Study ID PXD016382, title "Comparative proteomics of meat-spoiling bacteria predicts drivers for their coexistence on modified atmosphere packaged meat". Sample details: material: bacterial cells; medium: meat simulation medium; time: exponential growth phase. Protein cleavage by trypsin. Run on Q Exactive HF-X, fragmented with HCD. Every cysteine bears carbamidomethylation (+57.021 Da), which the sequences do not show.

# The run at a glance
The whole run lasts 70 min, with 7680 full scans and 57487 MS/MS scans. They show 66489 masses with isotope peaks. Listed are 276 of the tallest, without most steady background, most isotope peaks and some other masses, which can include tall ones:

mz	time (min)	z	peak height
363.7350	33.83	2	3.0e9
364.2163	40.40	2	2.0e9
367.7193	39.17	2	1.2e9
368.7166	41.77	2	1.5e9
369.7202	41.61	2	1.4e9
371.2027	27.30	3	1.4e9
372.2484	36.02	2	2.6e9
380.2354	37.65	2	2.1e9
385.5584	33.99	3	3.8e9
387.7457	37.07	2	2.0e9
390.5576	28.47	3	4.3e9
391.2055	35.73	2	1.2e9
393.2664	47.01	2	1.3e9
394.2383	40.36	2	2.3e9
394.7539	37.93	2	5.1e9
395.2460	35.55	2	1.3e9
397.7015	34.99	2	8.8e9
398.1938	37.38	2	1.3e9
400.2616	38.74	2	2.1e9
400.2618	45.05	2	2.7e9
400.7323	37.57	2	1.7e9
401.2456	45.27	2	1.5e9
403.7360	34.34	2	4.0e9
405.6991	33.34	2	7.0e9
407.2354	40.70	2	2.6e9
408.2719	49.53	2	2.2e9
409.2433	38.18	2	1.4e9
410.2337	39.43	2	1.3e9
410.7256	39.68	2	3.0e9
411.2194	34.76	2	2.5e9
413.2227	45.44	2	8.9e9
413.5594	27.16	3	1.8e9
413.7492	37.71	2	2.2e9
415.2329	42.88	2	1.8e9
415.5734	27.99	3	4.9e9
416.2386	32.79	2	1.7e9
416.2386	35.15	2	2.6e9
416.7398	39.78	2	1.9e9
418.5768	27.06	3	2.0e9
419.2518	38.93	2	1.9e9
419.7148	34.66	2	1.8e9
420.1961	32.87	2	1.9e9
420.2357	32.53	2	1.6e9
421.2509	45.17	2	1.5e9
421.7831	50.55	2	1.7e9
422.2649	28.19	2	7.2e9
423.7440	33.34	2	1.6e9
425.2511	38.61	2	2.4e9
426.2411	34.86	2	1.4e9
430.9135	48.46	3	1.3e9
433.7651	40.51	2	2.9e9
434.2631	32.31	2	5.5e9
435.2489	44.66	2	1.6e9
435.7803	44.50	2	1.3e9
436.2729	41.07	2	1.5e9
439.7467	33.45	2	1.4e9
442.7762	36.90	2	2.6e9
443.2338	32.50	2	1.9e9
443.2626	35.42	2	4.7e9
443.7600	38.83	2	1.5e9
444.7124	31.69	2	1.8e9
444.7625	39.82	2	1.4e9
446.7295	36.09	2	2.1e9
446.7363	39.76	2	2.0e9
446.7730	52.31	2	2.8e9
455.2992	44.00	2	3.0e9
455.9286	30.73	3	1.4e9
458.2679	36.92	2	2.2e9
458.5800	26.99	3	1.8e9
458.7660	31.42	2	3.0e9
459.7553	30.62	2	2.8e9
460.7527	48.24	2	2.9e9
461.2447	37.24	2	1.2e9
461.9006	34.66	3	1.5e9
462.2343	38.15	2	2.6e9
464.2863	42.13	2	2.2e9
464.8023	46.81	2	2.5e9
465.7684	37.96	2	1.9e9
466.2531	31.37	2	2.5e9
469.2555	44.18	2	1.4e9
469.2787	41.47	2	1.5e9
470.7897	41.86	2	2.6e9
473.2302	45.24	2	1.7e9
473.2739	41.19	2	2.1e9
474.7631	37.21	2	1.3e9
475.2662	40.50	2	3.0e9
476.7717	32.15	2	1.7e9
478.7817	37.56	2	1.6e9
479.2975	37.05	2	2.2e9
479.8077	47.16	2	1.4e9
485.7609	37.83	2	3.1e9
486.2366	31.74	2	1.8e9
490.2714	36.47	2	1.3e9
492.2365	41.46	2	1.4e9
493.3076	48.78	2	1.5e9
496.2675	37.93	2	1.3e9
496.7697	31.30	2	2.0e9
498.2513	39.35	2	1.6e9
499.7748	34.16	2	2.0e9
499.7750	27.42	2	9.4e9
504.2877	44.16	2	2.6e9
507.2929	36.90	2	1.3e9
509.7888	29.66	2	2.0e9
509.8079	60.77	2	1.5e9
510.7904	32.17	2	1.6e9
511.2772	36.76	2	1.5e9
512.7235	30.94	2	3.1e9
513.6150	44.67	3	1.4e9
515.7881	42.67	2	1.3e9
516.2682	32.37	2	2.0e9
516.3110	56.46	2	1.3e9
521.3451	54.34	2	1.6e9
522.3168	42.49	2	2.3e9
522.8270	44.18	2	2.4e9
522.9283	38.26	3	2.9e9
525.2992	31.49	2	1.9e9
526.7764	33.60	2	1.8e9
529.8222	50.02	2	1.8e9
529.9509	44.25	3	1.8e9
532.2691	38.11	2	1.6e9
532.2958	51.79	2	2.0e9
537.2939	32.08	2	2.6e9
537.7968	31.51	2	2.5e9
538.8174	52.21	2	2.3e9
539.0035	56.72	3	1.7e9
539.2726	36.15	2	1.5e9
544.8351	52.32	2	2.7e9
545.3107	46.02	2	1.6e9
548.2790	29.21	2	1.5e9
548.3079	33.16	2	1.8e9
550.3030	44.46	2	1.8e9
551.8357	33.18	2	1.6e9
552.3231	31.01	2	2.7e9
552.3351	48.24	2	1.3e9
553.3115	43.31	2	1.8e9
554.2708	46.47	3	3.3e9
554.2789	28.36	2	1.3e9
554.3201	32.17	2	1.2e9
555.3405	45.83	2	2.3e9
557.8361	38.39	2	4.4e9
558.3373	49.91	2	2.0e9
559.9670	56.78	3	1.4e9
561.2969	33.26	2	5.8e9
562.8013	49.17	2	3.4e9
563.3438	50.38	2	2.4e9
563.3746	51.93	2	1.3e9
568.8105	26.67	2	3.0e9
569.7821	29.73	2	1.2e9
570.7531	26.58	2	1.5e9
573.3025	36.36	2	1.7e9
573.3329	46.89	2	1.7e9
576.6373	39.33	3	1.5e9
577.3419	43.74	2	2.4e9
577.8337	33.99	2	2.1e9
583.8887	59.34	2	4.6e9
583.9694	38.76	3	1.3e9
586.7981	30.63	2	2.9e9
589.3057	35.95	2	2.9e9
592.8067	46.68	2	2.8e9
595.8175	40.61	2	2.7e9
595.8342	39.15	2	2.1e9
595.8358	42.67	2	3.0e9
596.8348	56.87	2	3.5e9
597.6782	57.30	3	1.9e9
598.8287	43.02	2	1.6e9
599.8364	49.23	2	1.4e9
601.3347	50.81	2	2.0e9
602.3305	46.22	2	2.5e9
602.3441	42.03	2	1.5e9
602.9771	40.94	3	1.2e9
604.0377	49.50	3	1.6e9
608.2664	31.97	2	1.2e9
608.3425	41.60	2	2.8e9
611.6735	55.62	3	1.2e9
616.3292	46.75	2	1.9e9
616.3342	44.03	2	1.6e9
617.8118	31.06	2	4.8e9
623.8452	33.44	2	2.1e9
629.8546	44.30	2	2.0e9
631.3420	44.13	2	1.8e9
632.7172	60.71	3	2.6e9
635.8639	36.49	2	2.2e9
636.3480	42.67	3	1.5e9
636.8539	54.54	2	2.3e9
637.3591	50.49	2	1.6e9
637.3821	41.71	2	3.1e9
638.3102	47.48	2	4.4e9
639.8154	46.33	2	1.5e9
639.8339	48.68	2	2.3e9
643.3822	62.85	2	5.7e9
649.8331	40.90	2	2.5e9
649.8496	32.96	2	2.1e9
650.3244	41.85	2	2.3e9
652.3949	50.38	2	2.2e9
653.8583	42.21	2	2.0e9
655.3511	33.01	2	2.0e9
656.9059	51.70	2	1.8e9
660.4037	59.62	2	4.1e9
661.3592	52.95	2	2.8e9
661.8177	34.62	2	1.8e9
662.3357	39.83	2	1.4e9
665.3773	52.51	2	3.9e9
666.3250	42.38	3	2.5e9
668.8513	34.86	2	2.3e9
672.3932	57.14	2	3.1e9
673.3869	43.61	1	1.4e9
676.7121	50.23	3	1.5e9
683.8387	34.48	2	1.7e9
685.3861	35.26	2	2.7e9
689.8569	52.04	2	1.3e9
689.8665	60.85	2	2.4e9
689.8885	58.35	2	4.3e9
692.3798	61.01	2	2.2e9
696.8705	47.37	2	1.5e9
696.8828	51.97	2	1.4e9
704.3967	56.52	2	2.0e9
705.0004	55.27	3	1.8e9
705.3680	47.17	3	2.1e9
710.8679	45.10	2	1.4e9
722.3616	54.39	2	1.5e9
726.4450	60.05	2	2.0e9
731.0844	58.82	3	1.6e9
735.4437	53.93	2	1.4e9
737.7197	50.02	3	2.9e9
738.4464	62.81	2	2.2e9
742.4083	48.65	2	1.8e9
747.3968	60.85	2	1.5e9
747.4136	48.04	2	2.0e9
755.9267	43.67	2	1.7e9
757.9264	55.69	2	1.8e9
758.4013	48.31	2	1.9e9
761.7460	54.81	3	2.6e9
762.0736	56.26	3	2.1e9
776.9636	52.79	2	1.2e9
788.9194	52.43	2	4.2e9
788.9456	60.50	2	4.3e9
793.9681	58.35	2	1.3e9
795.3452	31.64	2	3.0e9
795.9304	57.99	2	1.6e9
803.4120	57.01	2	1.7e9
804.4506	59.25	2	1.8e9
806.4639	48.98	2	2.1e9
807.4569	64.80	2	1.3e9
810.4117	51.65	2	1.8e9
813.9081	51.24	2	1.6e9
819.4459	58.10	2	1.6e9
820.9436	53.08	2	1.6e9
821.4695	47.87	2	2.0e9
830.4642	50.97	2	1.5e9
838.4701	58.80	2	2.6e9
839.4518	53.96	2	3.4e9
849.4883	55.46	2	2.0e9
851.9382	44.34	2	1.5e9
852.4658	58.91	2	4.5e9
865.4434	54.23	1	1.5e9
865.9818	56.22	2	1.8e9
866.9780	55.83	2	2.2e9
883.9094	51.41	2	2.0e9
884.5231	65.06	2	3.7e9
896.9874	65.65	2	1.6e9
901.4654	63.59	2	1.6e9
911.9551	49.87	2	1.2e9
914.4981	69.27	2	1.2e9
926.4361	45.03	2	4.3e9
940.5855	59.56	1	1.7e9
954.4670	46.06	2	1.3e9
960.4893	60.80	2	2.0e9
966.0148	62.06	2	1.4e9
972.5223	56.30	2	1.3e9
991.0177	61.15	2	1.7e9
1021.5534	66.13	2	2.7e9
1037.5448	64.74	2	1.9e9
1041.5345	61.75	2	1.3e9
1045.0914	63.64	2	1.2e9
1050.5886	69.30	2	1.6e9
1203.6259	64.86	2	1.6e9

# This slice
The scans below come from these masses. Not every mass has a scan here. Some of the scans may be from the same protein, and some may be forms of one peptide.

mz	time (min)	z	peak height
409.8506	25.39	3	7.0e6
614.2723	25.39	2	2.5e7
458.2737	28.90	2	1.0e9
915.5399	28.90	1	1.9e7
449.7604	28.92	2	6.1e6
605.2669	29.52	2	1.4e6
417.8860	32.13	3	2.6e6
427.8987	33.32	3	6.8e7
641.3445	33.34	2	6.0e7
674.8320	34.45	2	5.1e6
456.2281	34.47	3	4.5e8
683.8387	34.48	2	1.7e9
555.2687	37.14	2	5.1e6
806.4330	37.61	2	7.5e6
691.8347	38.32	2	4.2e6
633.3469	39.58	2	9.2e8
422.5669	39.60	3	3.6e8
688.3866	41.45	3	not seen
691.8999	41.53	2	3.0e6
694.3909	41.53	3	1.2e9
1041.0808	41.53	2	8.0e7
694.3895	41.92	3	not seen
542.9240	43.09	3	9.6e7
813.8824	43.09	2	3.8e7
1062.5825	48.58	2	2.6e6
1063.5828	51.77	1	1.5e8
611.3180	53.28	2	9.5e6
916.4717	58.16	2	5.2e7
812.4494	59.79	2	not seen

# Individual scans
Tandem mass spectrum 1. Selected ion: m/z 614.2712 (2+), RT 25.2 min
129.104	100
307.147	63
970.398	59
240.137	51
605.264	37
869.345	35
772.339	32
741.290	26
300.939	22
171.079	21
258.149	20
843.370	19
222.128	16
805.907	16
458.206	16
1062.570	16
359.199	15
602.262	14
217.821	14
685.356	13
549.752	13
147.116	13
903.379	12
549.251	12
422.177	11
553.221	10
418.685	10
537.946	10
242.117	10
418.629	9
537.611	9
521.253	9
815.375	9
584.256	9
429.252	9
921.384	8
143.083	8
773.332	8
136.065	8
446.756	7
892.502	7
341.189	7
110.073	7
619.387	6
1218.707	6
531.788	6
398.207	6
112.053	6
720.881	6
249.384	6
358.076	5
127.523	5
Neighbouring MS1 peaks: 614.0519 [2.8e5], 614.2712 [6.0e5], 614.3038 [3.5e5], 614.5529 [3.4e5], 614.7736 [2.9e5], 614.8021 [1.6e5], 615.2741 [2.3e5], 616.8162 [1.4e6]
Suggested sequence: EKTGAGMMDCK - secure, 99%
Annotation: 129.104 = y1-H2O | 147.116 = y1 | 240.137 = b2-H2O | 258.149 = b2 | 307.147 = y2 | 341.189 = b3-H2O | 359.199 = b3 | 398.207 = b4-H2O | 422.177 = y3 | 549.752 = y10(2+) | 553.221 = y4 | 605.264 = prec-H2O(2+) | 741.290 = y6 | 869.345 = y8 | 903.379 = b9-H2O | 921.384 = b9 | 970.398 = y9

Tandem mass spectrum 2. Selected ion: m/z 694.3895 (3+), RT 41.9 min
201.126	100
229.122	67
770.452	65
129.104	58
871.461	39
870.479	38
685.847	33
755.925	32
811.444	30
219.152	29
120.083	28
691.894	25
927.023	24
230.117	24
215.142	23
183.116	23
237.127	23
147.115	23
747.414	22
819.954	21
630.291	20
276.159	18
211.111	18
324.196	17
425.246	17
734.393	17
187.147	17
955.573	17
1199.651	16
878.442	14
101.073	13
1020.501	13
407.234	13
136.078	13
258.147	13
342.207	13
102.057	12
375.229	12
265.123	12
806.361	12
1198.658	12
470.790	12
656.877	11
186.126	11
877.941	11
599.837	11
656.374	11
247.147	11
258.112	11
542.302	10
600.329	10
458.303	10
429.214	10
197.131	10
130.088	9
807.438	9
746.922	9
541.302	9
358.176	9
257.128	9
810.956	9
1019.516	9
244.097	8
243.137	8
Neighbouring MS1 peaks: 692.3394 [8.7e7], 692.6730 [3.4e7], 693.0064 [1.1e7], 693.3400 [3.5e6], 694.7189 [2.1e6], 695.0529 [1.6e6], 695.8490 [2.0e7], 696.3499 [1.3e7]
Suggested sequence: EVLTQQALNEGKPANIVEK - secure, 99%
Annotation: 101.073 = imm. Q | 102.057 = a1 | 129.104 = y1-H2O | 130.088 = y1-NH3 | 147.115 = y1 | 186.126 = internal-GK | 187.147 = internal-LT-CO | 197.131 = internal-LT-H2O | 201.126 = a2 | 211.111 = b2-H2O | 215.142 = internal-LT | 229.122 = b2 | 230.117 = internal-TQ | 244.097 = internal-NE | 257.128 = internal-QQ | 258.147 = y2-H2O | 276.159 = y2 | 324.196 = b3-H2O | 342.207 = b3 | 358.176 = internal-TQQ | 375.229 = y3 | 425.246 = b4-H2O | 429.214 = internal-TQQA | 599.837 = y11(2+) | 656.374 = y12(2+) | 656.877 = y12(2+) M+1 | 691.894 = y13(2+) | 746.922 = y14-H2O(2+) | 747.414 = y14-NH3(2+) | 755.925 = y14(2+) | 770.452 = y7 | 810.956 = y15-H2O(2+) | 811.444 = y15-NH3(2+) | 819.954 = y15(2+) | 870.479 = y16(2+) | 927.023 = y17(2+) | 955.573 = y9 | 1198.658 = y11 | 1199.651 = y11 M+1

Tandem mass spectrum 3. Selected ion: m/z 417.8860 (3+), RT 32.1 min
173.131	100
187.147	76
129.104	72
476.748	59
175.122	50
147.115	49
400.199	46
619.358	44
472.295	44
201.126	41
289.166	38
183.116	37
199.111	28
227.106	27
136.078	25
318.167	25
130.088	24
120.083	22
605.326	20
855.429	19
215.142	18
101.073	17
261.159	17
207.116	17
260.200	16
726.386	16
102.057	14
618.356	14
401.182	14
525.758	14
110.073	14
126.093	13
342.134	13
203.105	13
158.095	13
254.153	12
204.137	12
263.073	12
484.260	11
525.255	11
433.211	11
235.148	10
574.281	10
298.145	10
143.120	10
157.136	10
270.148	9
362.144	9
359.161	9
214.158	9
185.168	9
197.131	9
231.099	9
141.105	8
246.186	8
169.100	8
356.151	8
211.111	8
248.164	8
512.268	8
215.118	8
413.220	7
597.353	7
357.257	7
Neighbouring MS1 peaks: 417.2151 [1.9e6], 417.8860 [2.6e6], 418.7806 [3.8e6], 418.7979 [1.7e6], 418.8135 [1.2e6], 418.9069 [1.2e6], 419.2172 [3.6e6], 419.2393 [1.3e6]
Suggested sequence: EVAPEELAHEK - secure, 99%
Annotation: 102.057 = a1 | 110.073 = imm. H | 129.104 = y1-H2O | 130.088 = y1-NH3 | 147.115 = y1 | 201.126 = a2 | 207.116 = y3(2+) | 211.111 = b2-H2O | 298.145 = internal-APE | 318.167 = y8(3+) | 356.151 = internal-PEE | 413.220 = y3 | 476.748 = y8(2+) | 484.260 = y4 | 512.268 = y9(2+) | 726.386 = y6 | 855.429 = y7

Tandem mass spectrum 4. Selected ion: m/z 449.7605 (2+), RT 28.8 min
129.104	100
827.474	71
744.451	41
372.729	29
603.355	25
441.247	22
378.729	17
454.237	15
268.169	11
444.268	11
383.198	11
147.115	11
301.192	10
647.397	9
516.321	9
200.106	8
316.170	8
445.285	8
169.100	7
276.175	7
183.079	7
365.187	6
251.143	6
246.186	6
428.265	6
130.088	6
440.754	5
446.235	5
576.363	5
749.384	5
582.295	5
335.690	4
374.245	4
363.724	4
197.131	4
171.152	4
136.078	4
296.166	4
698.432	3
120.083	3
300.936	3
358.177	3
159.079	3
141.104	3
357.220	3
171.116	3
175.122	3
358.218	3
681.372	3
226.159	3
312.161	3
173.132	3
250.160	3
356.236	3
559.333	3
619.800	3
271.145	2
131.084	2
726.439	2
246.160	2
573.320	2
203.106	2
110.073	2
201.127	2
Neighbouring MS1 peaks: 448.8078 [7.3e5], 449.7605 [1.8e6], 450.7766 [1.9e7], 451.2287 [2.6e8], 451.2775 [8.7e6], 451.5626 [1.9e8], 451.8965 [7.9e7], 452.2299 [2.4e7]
Suggested sequence: AQ[-17.0265]ISAAQVK - favoured, 65%; alternatively none of these - outside chance, 35%
Annotation: 129.104 = y1-H2O | 130.088 = y1-NH3 | 147.115 = y1 | 183.079 = b2 | 246.186 = y2 | 268.169 = a3 | 271.145 = internal-AAQ | 296.166 = b3 | 312.161 = internal-Q[-17.0265]IS | 356.236 = y3-H2O | 357.220 = y3-NH3 | 358.177 = internal-SAAQ | 365.187 = b4-H2O | 374.245 = y3 | 383.198 = b4 | 440.754 = prec-H2O(2+) | 441.247 = prec-NH3(2+) | 445.285 = y4 | 454.237 = b5 | 516.321 = y5 | 603.355 = y6 | 698.432 = y7-H2O | 827.474 = y8

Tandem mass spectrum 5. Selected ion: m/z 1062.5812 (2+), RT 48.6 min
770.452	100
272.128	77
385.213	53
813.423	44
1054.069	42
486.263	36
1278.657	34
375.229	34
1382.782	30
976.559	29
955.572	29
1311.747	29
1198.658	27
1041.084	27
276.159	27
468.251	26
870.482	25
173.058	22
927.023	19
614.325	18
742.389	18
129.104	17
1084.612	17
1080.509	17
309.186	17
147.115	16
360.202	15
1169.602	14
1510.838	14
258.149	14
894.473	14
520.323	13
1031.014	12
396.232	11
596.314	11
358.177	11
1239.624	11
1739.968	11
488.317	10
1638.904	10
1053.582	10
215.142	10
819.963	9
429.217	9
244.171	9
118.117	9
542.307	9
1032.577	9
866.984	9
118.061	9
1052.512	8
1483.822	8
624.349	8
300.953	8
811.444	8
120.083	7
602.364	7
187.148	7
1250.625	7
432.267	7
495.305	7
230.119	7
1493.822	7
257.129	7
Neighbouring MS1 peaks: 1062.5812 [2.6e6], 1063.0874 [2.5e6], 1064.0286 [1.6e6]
Relative to scan 2, the neutral mass is about 43.00 Da heavier. The peaks in common include that scan's y2, y3, y7, y9, y11, y15(2+), y16(2+) and y17(2+). Moved by the same mass: that scan's b2 to 272.128, b3 to 385.213.
Suggested sequence: [+43.0058]-EVLTQQALNEGKPANIVEK - probable, 90%
Annotation: 129.104 = y1-H2O | 147.115 = y1 | 173.058 = b1 | 187.148 = internal-LT-CO | 215.142 = internal-LT | 230.119 = internal-TQ | 257.129 = internal-QQ | 258.149 = y2-H2O | 272.128 = b2 | 276.159 = y2 | 358.177 = internal-TQQ | 375.229 = y3 | 385.213 = b3 | 396.232 = internal-PANI | 429.217 = internal-TQQA | 468.251 = b4-H2O | 486.263 = b4 | 488.317 = y4 | 596.314 = b5-H2O | 602.364 = y5 | 614.325 = b5 | 624.349 = internal-PANIVE | 742.389 = b6 | 770.452 = y7 | 811.444 = y15-NH3(2+) | 813.423 = b7 | 819.963 = y15(2+) | 870.482 = y16(2+) | 927.023 = y17(2+) | 955.572 = y9 | 976.559 = y18(2+) | 1053.582 = prec-H2O(2+) | 1054.069 = prec-NH3(2+) | 1084.612 = y10 | 1169.602 = b10 | 1198.658 = y11 | 1311.747 = y12 | 1382.782 = y13 | 1493.822 = y14-NH3 | 1510.838 = y14 | 1638.904 = y15 | 1739.968 = y16

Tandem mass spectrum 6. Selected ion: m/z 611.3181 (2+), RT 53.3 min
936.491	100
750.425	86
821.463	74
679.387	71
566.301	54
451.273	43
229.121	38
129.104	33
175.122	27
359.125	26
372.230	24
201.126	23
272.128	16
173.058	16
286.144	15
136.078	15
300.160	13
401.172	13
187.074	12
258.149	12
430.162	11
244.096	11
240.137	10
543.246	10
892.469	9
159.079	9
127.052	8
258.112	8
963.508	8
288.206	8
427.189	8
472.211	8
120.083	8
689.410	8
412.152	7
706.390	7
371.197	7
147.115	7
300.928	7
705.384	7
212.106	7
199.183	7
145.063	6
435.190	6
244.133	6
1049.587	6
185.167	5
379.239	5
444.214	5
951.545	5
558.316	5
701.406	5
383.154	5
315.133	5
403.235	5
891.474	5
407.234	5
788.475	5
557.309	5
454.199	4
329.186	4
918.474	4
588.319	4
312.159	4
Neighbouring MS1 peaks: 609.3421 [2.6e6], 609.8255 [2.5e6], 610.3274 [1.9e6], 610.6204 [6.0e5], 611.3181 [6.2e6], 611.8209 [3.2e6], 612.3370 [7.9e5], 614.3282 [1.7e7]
Suggested sequence: GDIDAAIDYLR - secure, 99%
Annotation: 136.078 = imm. Y | 145.063 = a2 | 159.079 = internal-DA-CO | 173.058 = b2 | 175.122 = y1 | 187.074 = internal-DA | 201.126 = internal-DI-CO | 229.121 = internal-DI | 258.112 = internal-DAA | 258.149 = a3 | 286.144 = b3 | 288.206 = y2 | 300.160 = internal-IDA | 371.197 = internal-IDAA | 401.172 = b4 | 444.214 = a5 | 451.273 = y3 | 454.199 = b5-H2O | 472.211 = b5 | 543.246 = b6 | 566.301 = y4 | 679.387 = y5 | 750.425 = y6 | 821.463 = y7 | 918.474 = y8-H2O | 936.491 = y8

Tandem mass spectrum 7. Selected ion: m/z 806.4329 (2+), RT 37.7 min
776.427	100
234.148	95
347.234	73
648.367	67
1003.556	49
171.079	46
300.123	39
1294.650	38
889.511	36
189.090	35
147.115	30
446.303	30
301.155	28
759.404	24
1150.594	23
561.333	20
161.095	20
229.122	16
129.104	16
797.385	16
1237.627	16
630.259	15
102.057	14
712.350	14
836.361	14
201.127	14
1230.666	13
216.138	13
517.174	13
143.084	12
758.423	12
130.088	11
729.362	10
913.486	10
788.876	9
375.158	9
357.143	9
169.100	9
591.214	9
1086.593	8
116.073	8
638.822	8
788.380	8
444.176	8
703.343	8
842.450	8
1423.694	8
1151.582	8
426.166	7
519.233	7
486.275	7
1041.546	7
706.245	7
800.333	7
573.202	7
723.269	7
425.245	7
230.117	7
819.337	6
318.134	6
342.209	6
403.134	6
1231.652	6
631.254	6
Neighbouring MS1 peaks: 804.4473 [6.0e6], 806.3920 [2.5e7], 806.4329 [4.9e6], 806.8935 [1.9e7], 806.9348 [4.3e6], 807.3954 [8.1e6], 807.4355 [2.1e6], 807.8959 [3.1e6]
Relative to scan 2, this peptide measures about 469.30 Da lighter. Recurring here: scan 2's b2 and b3. Moved by the same mass: that scan's y7 to 301.155 (y3 here), y9 to 486.275 (y5 here), y11 to 729.362 (y7 here).
Suggested sequence: EVLTQQALNEGKPAN - probable, 90%
Annotation: 102.057 = a1 | 201.127 = a2 | 229.122 = b2 | 301.155 = y3 | 342.209 = b3 | 425.245 = b4-H2O | 486.275 = y5 | 729.362 = y7 | 842.450 = y8 | 913.486 = y9 | 1041.546 = y10

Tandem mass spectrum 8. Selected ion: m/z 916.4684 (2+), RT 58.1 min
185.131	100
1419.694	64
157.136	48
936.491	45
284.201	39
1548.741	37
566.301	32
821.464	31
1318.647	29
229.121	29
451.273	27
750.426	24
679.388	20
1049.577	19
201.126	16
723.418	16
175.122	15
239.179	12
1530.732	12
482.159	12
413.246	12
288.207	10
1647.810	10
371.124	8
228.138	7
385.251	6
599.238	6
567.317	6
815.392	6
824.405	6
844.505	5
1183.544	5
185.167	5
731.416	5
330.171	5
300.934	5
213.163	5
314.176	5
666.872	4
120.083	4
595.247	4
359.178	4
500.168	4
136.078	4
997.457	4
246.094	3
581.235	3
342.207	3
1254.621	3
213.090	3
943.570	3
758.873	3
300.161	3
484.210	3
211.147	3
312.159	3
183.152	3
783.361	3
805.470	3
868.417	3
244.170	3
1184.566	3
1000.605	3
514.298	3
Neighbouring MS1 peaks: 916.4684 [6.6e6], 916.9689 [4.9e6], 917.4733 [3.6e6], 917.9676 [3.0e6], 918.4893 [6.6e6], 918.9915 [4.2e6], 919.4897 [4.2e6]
Compared with scan 6, the neutral mass is about 610.30 Da heavier. Shared peaks include that scan's y1, y2, y3, y4, y5, y6, y7 and y8. Moved by the same mass: scan 6's b2 to 783.361 (b8 here).
Suggested sequence: ALVETN[-17.0265]GDIDAAIDYLR - favoured, 70%; alternatively none of these - outside chance, 30%
Annotation: 136.078 = imm. Y | 157.136 = a2 | 175.122 = y1 | 185.131 = b2 | 185.167 = internal-LV-CO | 201.126 = internal-VE-CO | 213.163 = internal-LV | 229.121 = internal-VE | 284.201 = b3 | 288.207 = y2 | 300.161 = internal-IDA | 312.159 = internal-VET-H2O | 330.171 = internal-VET | 342.207 = internal-LVE | 371.124 = internal-TN[-17.0265]GD | 385.251 = a4 | 413.246 = b4 | 451.273 = y3 | 514.298 = b5 | 566.301 = y4 | 679.388 = y5 | 750.426 = y6 | 783.361 = b8 | 821.464 = y7 | 824.405 = y15(2+) | 936.491 = y8 | 1049.577 = y9 | 1318.647 = y12 | 1419.694 = y13 | 1530.732 = y14-H2O | 1548.741 = y14 | 1647.810 = y15

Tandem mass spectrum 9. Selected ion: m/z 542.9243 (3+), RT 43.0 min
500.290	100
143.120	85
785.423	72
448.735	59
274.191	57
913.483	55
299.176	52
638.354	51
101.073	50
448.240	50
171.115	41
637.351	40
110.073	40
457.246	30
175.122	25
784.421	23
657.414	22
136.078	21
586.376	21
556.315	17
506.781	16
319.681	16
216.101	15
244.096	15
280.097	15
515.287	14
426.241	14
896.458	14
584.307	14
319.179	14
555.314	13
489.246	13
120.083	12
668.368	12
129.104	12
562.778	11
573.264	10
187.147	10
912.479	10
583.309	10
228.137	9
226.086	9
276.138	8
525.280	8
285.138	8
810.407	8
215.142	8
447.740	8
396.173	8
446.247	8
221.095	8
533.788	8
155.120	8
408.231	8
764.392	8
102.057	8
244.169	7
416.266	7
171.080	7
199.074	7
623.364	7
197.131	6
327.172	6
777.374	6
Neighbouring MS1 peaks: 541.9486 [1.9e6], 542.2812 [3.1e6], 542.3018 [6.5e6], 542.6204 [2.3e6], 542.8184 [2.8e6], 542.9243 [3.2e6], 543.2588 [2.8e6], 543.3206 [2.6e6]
Suggested sequence: NETSAFGAYLHM[+15.9949]GGR - probable, 90%
Annotation: 110.073 = imm. H | 120.083 = imm. F | 136.078 = imm. Y | 175.122 = y1 | 216.101 = a2 | 226.086 = b2-H2O | 244.096 = b2 | 562.778 = y10(2+) | 573.264 = y5

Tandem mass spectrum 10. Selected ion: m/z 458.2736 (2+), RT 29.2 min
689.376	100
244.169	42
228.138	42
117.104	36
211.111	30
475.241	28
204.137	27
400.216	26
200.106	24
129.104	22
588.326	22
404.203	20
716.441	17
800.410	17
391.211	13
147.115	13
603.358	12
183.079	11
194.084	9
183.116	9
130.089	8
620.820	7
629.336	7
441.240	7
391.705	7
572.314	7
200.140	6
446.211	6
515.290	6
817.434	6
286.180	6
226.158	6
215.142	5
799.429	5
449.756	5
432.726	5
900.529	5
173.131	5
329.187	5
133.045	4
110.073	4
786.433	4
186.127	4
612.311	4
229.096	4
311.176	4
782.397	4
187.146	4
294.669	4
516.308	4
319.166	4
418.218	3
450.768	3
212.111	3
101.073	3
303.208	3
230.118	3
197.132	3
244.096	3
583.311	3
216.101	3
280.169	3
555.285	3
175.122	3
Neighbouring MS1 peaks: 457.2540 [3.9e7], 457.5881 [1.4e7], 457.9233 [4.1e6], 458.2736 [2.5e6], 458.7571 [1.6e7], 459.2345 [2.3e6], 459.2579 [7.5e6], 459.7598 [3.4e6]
Suggested sequence: AQISAAQVK - secure, 98%
Annotation: 101.073 = imm. Q | 129.104 = y1-H2O | 130.089 = y1-NH3 | 147.115 = y1 | 183.079 = b2-NH3 | 200.106 = b2 | 449.756 = prec-NH3(2+) | 603.358 = y6 | 716.441 = y7
Likely interfering peptide: VQTLACPK (2+, m/z 458.76): 228.138 = b2 | 244.169 = y2 | 329.187 = b3 | 404.203 = y3 | 475.241 = y4 | 588.326 = y5 | 689.376 = y6 | 817.434 = y7

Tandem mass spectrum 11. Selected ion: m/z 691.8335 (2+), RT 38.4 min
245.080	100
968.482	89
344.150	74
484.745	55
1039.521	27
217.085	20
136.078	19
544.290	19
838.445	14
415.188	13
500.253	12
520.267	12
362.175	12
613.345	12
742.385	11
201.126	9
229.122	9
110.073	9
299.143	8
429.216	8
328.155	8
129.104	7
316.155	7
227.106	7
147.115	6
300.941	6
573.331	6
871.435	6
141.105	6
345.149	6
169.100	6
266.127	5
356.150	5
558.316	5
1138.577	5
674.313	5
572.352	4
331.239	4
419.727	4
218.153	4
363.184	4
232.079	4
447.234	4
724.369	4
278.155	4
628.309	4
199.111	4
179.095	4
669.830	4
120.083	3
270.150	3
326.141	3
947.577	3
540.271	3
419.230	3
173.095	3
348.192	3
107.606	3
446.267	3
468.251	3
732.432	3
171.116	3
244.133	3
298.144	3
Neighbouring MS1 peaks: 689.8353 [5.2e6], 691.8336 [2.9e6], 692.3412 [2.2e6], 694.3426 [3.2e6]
Suggested sequence: DEVAPEELAH[+15.9949]EK - favoured, 75%; alternatively none of these - outside chance, 25%
Annotation: 110.073 = imm. H | 129.104 = y1-H2O | 141.105 = internal-AP-CO | 147.115 = y1 | 169.100 = internal-AP | 171.116 = internal-VA | 199.111 = internal-PE-CO | 201.126 = internal-EV-CO | 217.085 = a2 | 227.106 = internal-PE | 229.122 = internal-EV | 245.080 = b2 | 298.144 = internal-APE | 316.155 = a3 | 326.141 = b3-H2O | 344.150 = b3 | 356.150 = internal-PEE | 363.184 = y6-NH3(2+) | 415.188 = b4 | 429.216 = y3 | 484.745 = y8(2+) | 500.253 = y4 | 520.267 = y9(2+) | 540.271 = internal-PEELA | 613.345 = y5 | 724.369 = y6-H2O | 742.385 = y6 | 871.435 = y7 | 968.482 = y8 | 1039.521 = y9

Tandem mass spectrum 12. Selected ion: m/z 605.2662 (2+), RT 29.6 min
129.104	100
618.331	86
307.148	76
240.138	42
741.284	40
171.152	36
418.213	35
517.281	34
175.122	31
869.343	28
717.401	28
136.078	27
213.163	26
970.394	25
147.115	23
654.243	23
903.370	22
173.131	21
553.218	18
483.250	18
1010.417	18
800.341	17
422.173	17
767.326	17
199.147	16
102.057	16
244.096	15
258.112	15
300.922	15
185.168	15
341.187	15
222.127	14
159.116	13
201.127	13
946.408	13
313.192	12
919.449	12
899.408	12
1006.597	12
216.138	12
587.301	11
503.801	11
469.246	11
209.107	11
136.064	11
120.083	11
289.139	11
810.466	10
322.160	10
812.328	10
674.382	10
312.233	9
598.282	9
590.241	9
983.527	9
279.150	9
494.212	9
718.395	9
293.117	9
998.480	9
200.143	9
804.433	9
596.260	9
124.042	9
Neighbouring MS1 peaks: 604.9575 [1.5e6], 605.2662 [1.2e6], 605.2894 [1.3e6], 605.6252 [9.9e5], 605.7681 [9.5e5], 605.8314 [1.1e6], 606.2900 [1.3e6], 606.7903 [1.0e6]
Relative to scan 1, the neutral mass is about 18.01 Da lighter. Shared peaks include scan 1's y1, y2, y3, y4, y6, y8 and y9. Shifted by that mass: scan 1's b2 to 240.138, b3 to 341.187.
Suggested sequence: [-18.0106]-EKTGAGMMDCK - favoured, 65%; alternatively none of these - outside chance, 35%
Annotation: 102.057 = imm. E | 129.104 = y1-H2O | 147.115 = y1 | 222.127 = b2-H2O | 240.138 = b2 | 289.139 = y2-H2O | 307.148 = y2 | 313.192 = a3 | 341.187 = b3 | 422.173 = y3 | 469.246 = b5 | 553.218 = y4 | 596.260 = prec-H2O(2+) | 741.284 = y6 | 812.328 = y7 | 869.343 = y8 | 970.394 = y9

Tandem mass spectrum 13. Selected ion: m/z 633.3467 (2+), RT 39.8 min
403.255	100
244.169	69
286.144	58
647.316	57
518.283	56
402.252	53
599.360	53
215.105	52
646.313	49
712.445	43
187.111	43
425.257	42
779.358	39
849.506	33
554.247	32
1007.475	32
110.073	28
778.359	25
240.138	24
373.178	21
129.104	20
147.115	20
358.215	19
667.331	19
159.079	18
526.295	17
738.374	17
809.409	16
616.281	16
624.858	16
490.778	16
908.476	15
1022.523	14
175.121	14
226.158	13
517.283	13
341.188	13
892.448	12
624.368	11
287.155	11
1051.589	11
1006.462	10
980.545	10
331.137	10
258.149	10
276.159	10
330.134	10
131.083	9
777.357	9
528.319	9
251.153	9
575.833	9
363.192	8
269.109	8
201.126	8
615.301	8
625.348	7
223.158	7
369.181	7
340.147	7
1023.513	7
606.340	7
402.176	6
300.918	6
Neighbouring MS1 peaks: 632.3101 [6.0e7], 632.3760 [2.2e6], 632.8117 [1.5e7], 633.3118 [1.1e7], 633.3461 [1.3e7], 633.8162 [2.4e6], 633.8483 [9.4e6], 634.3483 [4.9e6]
Suggested sequence: DVAMHIAAVNPK - secure, 99%
Annotation: 110.073 = imm. H | 129.104 = y1-H2O | 147.115 = y1 | 187.111 = a2 | 215.105 = b2 | 223.158 = internal-HI-CO | 226.158 = y2-H2O | 244.169 = y2 | 251.153 = internal-HI | 258.149 = a3 | 269.109 = internal-MH | 286.144 = b3 | 340.147 = internal-AMH | 341.188 = y3-NH3 | 358.215 = y3 | 425.257 = y8(2+) | 490.778 = y9(2+) | 526.295 = y10(2+) | 528.319 = y5 | 554.247 = b5 | 575.833 = y11(2+) | 599.360 = y6 | 667.331 = b6 | 712.445 = y7 | 738.374 = b7 | 809.409 = b8 | 849.506 = y8 | 908.476 = b9 | 980.545 = y9 | 1022.523 = b10 | 1051.589 = y10

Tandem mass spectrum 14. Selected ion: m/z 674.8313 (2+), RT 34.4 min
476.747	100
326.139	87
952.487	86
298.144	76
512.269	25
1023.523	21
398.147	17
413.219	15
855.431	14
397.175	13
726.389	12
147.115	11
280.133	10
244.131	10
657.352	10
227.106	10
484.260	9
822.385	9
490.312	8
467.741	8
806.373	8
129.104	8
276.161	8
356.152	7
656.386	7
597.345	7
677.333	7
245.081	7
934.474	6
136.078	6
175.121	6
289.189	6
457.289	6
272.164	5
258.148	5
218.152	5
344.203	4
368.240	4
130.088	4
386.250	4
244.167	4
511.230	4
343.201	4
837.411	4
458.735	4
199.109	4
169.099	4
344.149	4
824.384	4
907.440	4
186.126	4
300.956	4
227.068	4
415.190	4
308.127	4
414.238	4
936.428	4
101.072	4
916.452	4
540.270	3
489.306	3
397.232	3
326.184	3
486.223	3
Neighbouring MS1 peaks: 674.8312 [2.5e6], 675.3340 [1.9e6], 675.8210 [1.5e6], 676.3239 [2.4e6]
Relative to scan 3, the neutral mass is about 97.01 Da heavier. Shared peaks include scan 3's y1, y3, y4, y6, y7, y8(2+) and y9(2+).
Suggested sequence: D[-18.0106]EVAPEELAHEK - uncertain, 50%; alternatively DE[-18.0106]VAPEELAHEK - outside chance, 25%; alternatively none of these - outside chance, 25%
The doubt is over which residue is modified.
Annotation for the leading candidate: 129.104 = y1-H2O | 130.088 = y1-NH3 | 147.115 = y1 | 169.099 = internal-AP | 199.109 = internal-PE-CO | 227.068 = b2 | 227.106 = internal-PE | 258.148 = y2-H2O | 276.161 = y2 | 298.144 = a3 | 308.127 = b3-H2O | 326.139 = b3 | 356.152 = internal-PEE | 397.175 = b4 | 413.219 = y3 | 467.741 = y8-H2O(2+) | 476.747 = y8(2+) | 484.260 = y4 | 512.269 = y9(2+) | 540.270 = internal-PEELA | 597.345 = y5 | 677.333 = internal-PEELAH | 726.389 = y6 | 855.431 = y7 | 934.474 = y8-H2O | 952.487 = y8 | 1023.523 = y9

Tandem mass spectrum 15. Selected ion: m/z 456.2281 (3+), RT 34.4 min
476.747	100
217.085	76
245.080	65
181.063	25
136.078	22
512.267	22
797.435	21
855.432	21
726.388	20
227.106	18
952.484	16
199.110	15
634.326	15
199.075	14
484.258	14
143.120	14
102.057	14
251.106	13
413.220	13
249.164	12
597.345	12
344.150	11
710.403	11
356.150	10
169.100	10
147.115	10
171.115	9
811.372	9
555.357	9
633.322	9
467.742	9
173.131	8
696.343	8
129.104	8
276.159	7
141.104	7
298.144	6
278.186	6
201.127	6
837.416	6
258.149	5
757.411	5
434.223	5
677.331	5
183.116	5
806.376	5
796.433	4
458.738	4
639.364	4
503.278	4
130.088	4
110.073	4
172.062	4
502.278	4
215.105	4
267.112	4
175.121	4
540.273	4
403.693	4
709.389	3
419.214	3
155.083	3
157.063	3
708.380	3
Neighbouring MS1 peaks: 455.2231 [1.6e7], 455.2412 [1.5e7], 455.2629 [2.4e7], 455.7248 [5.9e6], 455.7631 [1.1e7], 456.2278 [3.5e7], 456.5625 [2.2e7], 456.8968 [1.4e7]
Against scan 3, the neutral mass is about 115.03 Da heavier. Shared peaks include that scan's y1, y3, y4, y6, y7, y8(2+) and y9(2+).
Suggested sequence: DEVAPEELAHEK - secure, 99%
Annotation: 102.057 = imm. E | 110.073 = imm. H | 129.104 = y1-H2O | 130.088 = y1-NH3 | 141.104 = internal-AP-CO | 143.120 = internal-VA-CO | 147.115 = y1 | 169.100 = internal-AP | 171.115 = internal-VA | 199.110 = internal-PE-CO | 217.085 = a2 | 227.106 = internal-PE | 245.080 = b2 | 258.149 = y2-H2O | 267.112 = internal-HE | 276.159 = y2 | 298.144 = internal-APE | 344.150 = b3 | 356.150 = internal-PEE | 413.220 = y3 | 419.214 = y7-H2O(2+) | 467.742 = y8-H2O(2+) | 476.747 = y8(2+) | 484.258 = y4 | 512.267 = y9(2+) | 540.273 = internal-PEELA | 597.345 = y5 | 677.331 = internal-PEELAH | 708.380 = y6-H2O | 726.388 = y6 | 837.416 = y7-H2O | 855.432 = y7 | 952.484 = y8

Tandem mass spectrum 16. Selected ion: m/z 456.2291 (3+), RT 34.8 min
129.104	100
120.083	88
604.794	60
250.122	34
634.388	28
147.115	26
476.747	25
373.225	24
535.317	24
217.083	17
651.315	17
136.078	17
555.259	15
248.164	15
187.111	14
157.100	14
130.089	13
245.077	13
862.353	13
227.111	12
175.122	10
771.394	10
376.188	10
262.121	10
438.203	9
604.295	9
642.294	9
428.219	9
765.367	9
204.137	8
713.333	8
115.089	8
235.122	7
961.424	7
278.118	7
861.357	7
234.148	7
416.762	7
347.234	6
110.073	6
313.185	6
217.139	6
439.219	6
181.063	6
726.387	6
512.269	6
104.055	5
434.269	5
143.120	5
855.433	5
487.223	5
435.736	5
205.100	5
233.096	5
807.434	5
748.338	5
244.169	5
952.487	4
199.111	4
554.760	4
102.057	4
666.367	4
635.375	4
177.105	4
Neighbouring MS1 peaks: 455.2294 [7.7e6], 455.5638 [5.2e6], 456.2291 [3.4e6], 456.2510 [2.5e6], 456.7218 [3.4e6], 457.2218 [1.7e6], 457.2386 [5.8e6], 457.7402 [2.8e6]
Same precursor as scan 15 and at about the same time. The peaks in common include that scan's b2, y1, y6, y7, y8, y8(2+) and y9(2+).
Suggested sequence: DEVAPEELAHEK - probable, 90%
Annotation: 102.057 = imm. E | 110.073 = imm. H | 129.104 = y1-H2O | 130.089 = y1-NH3 | 147.115 = y1 | 217.083 = a2 | 245.077 = b2 | 428.219 = y7(2+) | 476.747 = y8(2+) | 512.269 = y9(2+) | 726.387 = y6 | 855.433 = y7 | 952.487 = y8
Likely interfering peptide: NYVTSLSK (2+, m/z 456.25): 234.148 = y2 | 278.118 = b2 | 347.234 = y3 | 434.269 = y4 | 535.317 = y5 | 634.388 = y6

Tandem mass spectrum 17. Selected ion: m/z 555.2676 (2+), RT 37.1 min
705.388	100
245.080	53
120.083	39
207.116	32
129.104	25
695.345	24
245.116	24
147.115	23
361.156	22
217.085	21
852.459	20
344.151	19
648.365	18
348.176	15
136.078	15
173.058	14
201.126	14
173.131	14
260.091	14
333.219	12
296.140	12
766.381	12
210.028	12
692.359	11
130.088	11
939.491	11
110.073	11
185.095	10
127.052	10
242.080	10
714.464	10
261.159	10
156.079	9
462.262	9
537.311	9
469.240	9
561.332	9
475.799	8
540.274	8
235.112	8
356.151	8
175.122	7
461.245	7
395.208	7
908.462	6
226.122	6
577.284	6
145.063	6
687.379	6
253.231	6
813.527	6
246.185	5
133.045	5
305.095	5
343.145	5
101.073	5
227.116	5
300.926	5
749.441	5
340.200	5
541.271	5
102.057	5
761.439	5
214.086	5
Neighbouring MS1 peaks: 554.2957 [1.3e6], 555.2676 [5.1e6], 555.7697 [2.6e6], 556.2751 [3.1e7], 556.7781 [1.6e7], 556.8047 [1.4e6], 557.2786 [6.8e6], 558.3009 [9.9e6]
Against scan 15, this peptide measures about 257.14 Da lighter. Shared peaks include scan 15's b2 and b3. Shifted by that mass: that scan's y3 to 156.079 (y1 here), y4 to 227.116 (y2 here), y5 to 340.200 (y3 here), y6 to 469.240 (y4 here), y8 to 695.345 (y6 here).
Suggested sequence: DEVAPEELAH - secure, 99%
Annotation: 102.057 = imm. E | 110.073 = imm. H | 156.079 = y1 | 217.085 = a2 | 227.116 = y2 | 245.080 = b2 | 340.200 = y3 | 344.151 = b3 | 348.176 = y6(2+) | 356.151 = internal-PEE | 469.240 = y4 | 540.274 = internal-PEELA | 695.345 = y6 | 766.381 = y7

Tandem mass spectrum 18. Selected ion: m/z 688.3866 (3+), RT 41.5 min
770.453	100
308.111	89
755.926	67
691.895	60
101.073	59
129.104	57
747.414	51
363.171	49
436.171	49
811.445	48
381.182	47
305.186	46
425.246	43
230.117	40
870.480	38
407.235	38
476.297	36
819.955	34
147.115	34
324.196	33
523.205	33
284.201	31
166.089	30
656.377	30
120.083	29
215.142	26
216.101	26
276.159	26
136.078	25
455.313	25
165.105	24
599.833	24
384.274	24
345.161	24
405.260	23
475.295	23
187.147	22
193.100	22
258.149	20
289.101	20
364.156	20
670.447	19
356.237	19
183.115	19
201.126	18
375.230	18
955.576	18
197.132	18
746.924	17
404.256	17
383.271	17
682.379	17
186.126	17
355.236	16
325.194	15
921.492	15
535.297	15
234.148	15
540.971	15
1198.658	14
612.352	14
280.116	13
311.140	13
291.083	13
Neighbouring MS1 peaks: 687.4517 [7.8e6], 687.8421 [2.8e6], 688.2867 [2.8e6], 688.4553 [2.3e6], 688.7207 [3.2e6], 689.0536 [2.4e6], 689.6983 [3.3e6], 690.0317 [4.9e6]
Compared with scan 2, this peptide measures about 18.01 Da lighter. Recurring here: that scan's y9, y11, y11(2+), y12(2+), y13(2+), y14(2+), y15(2+) and y16(2+). Shifted by that mass: scan 2's b3 to 324.196.
Suggested sequence: [-18.0106]-EVLTQQALNEGKPANIVEK - favoured, 70%; alternatively none of these - outside chance, 30%
Annotation: 101.073 = imm. Q | 129.104 = y1-H2O | 147.115 = y1 | 183.115 = a2 | 186.126 = internal-GK | 187.147 = internal-LT-CO | 193.100 = b2-H2O | 197.132 = internal-LT-H2O | 215.142 = internal-LT | 230.117 = internal-TQ | 258.149 = y2-H2O | 276.159 = y2 | 324.196 = b3 | 375.230 = y3 | 407.235 = b4-H2O | 425.246 = b4 | 535.297 = b5-H2O | 599.833 = y11(2+) | 656.377 = y12(2+) | 682.379 = prec-H2O(3+) | 691.895 = y13(2+) | 746.924 = y14-H2O(2+) | 747.414 = y14-NH3(2+) | 755.926 = y14(2+) | 770.453 = y7 | 811.445 = y15-NH3(2+) | 819.955 = y15(2+) | 870.480 = y16(2+) | 955.576 = y9 | 1198.658 = y11

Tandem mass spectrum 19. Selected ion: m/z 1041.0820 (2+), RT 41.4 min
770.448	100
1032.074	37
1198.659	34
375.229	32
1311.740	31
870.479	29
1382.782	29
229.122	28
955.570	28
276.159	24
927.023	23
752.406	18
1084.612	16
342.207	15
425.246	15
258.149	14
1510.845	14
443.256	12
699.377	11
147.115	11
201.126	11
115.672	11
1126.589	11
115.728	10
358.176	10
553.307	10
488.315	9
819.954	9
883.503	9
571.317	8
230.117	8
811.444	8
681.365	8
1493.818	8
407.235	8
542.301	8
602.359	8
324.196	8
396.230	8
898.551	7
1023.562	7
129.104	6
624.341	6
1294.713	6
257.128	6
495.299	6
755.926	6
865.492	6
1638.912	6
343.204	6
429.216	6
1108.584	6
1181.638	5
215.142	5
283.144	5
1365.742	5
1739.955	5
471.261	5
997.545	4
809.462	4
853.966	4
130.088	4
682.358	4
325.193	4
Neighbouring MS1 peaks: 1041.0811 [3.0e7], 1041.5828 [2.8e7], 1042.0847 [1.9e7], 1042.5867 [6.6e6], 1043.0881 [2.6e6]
The same neutral mass as scan 2, in a different charge state and at about the same time. Shared peaks include scan 2's y3, y7, y9, y11, y14(2+), y15(2+), y16(2+) and y17(2+).
Suggested sequence: EVLTQQALNEGKPANIVEK - secure, 99%
Annotation: 129.104 = y1-H2O | 130.088 = y1-NH3 | 147.115 = y1 | 201.126 = a2 | 215.142 = internal-LT | 229.122 = b2 | 230.117 = internal-TQ | 257.128 = internal-QQ | 258.149 = y2-H2O | 276.159 = y2 | 283.144 = internal-PAN | 324.196 = b3-H2O | 325.193 = internal-LTQ-H2O | 342.207 = b3 | 343.204 = internal-LTQ | 358.176 = internal-TQQ | 375.229 = y3 | 396.230 = internal-PANI | 425.246 = b4-H2O | 429.216 = internal-TQQA | 443.256 = b4 | 471.261 = internal-LTQQ | 488.315 = y4 | 495.299 = internal-PANIV | 553.307 = b5-H2O | 571.317 = b5 | 602.359 = y5 | 624.341 = internal-PANIVE | 681.365 = b6-H2O | 699.377 = b6 | 752.406 = b7-H2O | 755.926 = y14(2+) | 770.448 = y7 | 811.444 = y15-NH3(2+) | 819.954 = y15(2+) | 853.966 = b16(2+) | 865.492 = b8-H2O | 870.479 = y16(2+) | 883.503 = b8 | 898.551 = y8 | 927.023 = y17(2+) | 955.570 = y9 | 997.545 = b9 | 1032.074 = prec-H2O(2+) | 1084.612 = y10 | 1108.584 = b10-H2O | 1126.589 = b10 | 1181.638 = y11-NH3 | 1198.659 = y11 | 1294.713 = y12-NH3 | 1311.740 = y12 | 1382.782 = y13 | 1493.818 = y14-NH3 | 1510.845 = y14 | 1638.912 = y15 | 1739.955 = y16

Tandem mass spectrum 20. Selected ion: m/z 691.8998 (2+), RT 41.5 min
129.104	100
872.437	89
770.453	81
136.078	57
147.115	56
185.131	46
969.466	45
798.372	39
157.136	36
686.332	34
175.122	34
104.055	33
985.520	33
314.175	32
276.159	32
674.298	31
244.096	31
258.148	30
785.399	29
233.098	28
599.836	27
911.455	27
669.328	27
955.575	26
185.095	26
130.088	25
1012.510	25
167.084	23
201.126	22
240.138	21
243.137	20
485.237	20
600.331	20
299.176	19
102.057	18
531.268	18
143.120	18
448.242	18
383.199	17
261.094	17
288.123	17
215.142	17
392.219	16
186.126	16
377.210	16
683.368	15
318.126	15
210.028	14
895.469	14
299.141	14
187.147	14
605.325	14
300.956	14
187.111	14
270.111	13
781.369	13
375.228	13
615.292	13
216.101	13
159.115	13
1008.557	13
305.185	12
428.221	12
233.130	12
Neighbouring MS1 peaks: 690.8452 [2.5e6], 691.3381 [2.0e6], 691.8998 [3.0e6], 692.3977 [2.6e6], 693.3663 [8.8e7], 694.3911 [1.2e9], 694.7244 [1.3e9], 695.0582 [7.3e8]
Compared with scan 2, the neutral mass is about 698.36 Da lighter. Shared peaks include scan 2's y1, y2, y3, y7, y9 and y11(2+).
Suggested sequence: ALNEGKPANIVEK - secure, 99%
Annotation: 102.057 = imm. E | 129.104 = y1-H2O | 130.088 = y1-NH3 | 147.115 = y1 | 157.136 = a2 | 185.131 = b2 | 258.148 = y2-H2O | 276.159 = y2 | 299.176 = b3 | 375.228 = y3 | 428.221 = b4 | 448.242 = b9(2+) | 485.237 = b5 | 599.836 = y11(2+) | 770.453 = y7 | 895.469 = b9 | 955.575 = y9 | 1008.557 = b10

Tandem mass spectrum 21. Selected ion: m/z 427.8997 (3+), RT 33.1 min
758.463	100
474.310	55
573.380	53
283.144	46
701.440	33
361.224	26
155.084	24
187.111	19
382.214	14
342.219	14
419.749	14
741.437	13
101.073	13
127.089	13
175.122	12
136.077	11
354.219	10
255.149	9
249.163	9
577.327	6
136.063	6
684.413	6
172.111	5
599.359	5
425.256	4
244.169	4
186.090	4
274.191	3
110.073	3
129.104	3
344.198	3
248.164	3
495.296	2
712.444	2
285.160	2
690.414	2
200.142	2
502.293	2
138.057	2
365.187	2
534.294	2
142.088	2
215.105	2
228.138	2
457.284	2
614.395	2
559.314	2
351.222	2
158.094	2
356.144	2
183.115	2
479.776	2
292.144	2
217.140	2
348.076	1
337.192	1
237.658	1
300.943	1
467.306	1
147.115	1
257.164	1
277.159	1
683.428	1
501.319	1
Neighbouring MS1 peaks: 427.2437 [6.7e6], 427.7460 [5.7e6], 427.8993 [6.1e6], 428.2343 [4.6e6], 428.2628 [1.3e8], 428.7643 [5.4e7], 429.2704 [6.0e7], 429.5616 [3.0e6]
Relative to scan 13, the neutral mass is about 16.00 Da heavier. The peaks in common include that scan's b2, y1, y2, y6, y7 and y8(2+). Moved by the same mass, divided by the ion's charge: scan 13's y10(2+) to 534.294.
Suggested sequence: DVAM[+15.9949]HIAAVNPK - probable, 90%
Annotation: 110.073 = imm. H | 129.104 = y1-H2O | 147.115 = y1 | 187.111 = a2 | 215.105 = b2 | 244.169 = y2 | 425.256 = y8(2+) | 457.284 = y4 | 502.293 = y10-CH4SO(2+) | 534.294 = y10(2+) | 599.359 = y6 | 712.444 = y7
Likely interfering peptide: NLGPLVSR (2+, m/z 428.26): 175.122 = y1 | 228.138 = b2 | 285.160 = b3 | 361.224 = y3 | 382.214 = b4 | 474.310 = y4 | 495.296 = b5

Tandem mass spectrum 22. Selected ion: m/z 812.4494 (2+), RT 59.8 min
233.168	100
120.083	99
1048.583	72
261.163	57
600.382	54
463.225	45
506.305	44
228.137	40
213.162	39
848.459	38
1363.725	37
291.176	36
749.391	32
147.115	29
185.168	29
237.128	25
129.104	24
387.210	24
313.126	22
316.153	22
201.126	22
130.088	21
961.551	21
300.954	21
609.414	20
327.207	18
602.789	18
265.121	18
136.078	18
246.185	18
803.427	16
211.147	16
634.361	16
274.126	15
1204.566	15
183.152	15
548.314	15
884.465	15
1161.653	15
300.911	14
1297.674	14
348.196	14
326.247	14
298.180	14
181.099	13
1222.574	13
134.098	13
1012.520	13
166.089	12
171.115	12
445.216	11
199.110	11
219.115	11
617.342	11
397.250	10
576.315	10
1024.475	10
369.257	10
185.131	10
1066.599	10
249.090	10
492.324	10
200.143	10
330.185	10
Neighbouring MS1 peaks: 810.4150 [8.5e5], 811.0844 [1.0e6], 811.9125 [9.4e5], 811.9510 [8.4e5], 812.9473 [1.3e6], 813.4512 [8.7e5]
Suggested sequence: FLSDISLVDQP[+15.9949]FVK - favoured, 75%; alternatively none of these - outside chance, 25%
Annotation: 120.083 = imm. F | 129.104 = y1-H2O | 130.088 = y1-NH3 | 147.115 = y1 | 185.168 = internal-LV-CO | 201.126 = internal-LS | 213.162 = internal-LV | 233.168 = a2 | 246.185 = y2 | 261.163 = b2 | 316.153 = internal-LSD | 330.185 = b3-H2O | 348.196 = b3 | 445.216 = b4-H2O | 463.225 = b4 | 506.305 = y4 | 548.314 = a5 | 576.315 = b5 | 617.342 = y5-NH3 | 634.361 = y5 | 749.391 = y6 | 803.427 = prec-H2O(2+) | 848.459 = y7 | 961.551 = y8 | 1048.583 = y9 | 1161.653 = y10 | 1363.725 = y12

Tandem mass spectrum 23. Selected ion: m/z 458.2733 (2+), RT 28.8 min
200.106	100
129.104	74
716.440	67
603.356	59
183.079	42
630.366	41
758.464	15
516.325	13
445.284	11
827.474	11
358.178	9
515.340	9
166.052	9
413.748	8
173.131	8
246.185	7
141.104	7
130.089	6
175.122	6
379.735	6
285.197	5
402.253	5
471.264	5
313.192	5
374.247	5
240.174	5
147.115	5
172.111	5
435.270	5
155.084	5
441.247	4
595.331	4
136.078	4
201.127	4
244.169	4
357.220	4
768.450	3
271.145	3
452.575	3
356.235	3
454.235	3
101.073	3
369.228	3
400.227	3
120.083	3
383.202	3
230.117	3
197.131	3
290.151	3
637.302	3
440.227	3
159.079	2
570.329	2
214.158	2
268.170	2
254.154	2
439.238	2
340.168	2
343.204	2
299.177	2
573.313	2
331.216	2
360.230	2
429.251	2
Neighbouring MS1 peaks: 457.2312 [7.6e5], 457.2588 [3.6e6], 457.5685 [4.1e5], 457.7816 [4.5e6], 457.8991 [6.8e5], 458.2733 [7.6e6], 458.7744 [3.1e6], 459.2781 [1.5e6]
Same precursor as scan 10 and at about the same time. Recurring here: scan 10's b2, y1, y6 and y7.
Suggested sequence: AQISAAQVK - secure, 99%
Annotation: 101.073 = imm. Q | 129.104 = y1-H2O | 130.089 = y1-NH3 | 147.115 = y1 | 159.079 = internal-SA | 172.111 = a2 | 173.131 = internal-IS-CO | 183.079 = b2-NH3 | 200.106 = b2 | 201.127 = internal-IS | 230.117 = internal-SAA | 246.185 = y2 | 271.145 = internal-AAQ | 285.197 = a3 | 299.177 = internal-AQV | 313.192 = b3 | 343.204 = internal-ISAA | 356.235 = y3-H2O | 357.220 = y3-NH3 | 358.178 = internal-SAAQ | 374.247 = y3 | 383.202 = b4-NH3 | 400.227 = b4 | 413.748 = y8-H2O(2+) | 445.284 = y4 | 454.235 = b5-NH3 | 471.264 = b5 | 516.325 = y5 | 603.356 = y6 | 716.440 = y7 | 827.474 = y8-NH3

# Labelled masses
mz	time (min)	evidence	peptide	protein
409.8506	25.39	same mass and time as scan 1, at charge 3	EKTGAGMMDCK	tsf
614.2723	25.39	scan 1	EKTGAGMMDCK	tsf
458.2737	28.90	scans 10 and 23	AQISAAQVK	tsf
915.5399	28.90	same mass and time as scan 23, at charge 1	AQISAAQVK	tsf
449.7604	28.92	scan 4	AQ[-17.0265]ISAAQVK (uncertain)	tsf, if the peptide is right
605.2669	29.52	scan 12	[-18.0106]-EKTGAGMMDCK (uncertain)	tsf, if the peptide is right
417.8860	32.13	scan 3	EVAPEELAHEK	tsf
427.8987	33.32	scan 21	DVAM[+15.9949]HIAAVNPK	tsf
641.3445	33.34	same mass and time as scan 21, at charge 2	DVAM[+15.9949]HIAAVNPK	tsf
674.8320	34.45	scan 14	D[-18.0106]EVAPEELAHEK (uncertain)	tsf, if the peptide is right
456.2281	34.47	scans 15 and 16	DEVAPEELAHEK	tsf
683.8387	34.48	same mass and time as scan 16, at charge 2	DEVAPEELAHEK	tsf
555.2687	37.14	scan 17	DEVAPEELAH	tsf
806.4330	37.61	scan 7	EVLTQQALNEGKPAN	tsf
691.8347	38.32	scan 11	DEVAPEELAH[+15.9949]EK (uncertain)	tsf, if the peptide is right
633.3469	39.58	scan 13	DVAMHIAAVNPK	tsf
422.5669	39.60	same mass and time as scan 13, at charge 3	DVAMHIAAVNPK	tsf
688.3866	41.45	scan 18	[-18.0106]-EVLTQQALNEGKPANIVEK (uncertain)	tsf, if the peptide is right
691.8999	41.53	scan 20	ALNEGKPANIVEK	tsf
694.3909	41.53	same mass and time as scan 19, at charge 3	EVLTQQALNEGKPANIVEK	tsf
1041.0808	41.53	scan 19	EVLTQQALNEGKPANIVEK	tsf
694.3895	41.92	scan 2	EVLTQQALNEGKPANIVEK	tsf
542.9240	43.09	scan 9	NETSAFGAYLHM[+15.9949]GGR	tsf
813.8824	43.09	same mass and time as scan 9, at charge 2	NETSAFGAYLHM[+15.9949]GGR	tsf
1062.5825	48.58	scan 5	[+43.0058]-EVLTQQALNEGKPANIVEK	tsf
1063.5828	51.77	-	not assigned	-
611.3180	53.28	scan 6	GDIDAAIDYLR	tsf
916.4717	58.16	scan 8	ALVETN[-17.0265]GDIDAAIDYLR (uncertain)	tsf, if the peptide is right
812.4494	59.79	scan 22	FLSDISLVDQP[+15.9949]FVK (uncertain)	tsf, if the peptide is right

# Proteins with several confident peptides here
- Scans 1, 2, 3, 5, 6, 7, 9, 10, 13, 15, 16, 17, 19, 20, 21 and 23: 11 peptides of Elongation factor Ts (tsf, A0A1D2K631). These scans cover residues 2-10, 14-24, 32-42, 148-162, 180-191 and 196-226 of its 294 residues. Scans 4, 8, 11, 12, 14, 18 and 22 may belong here too.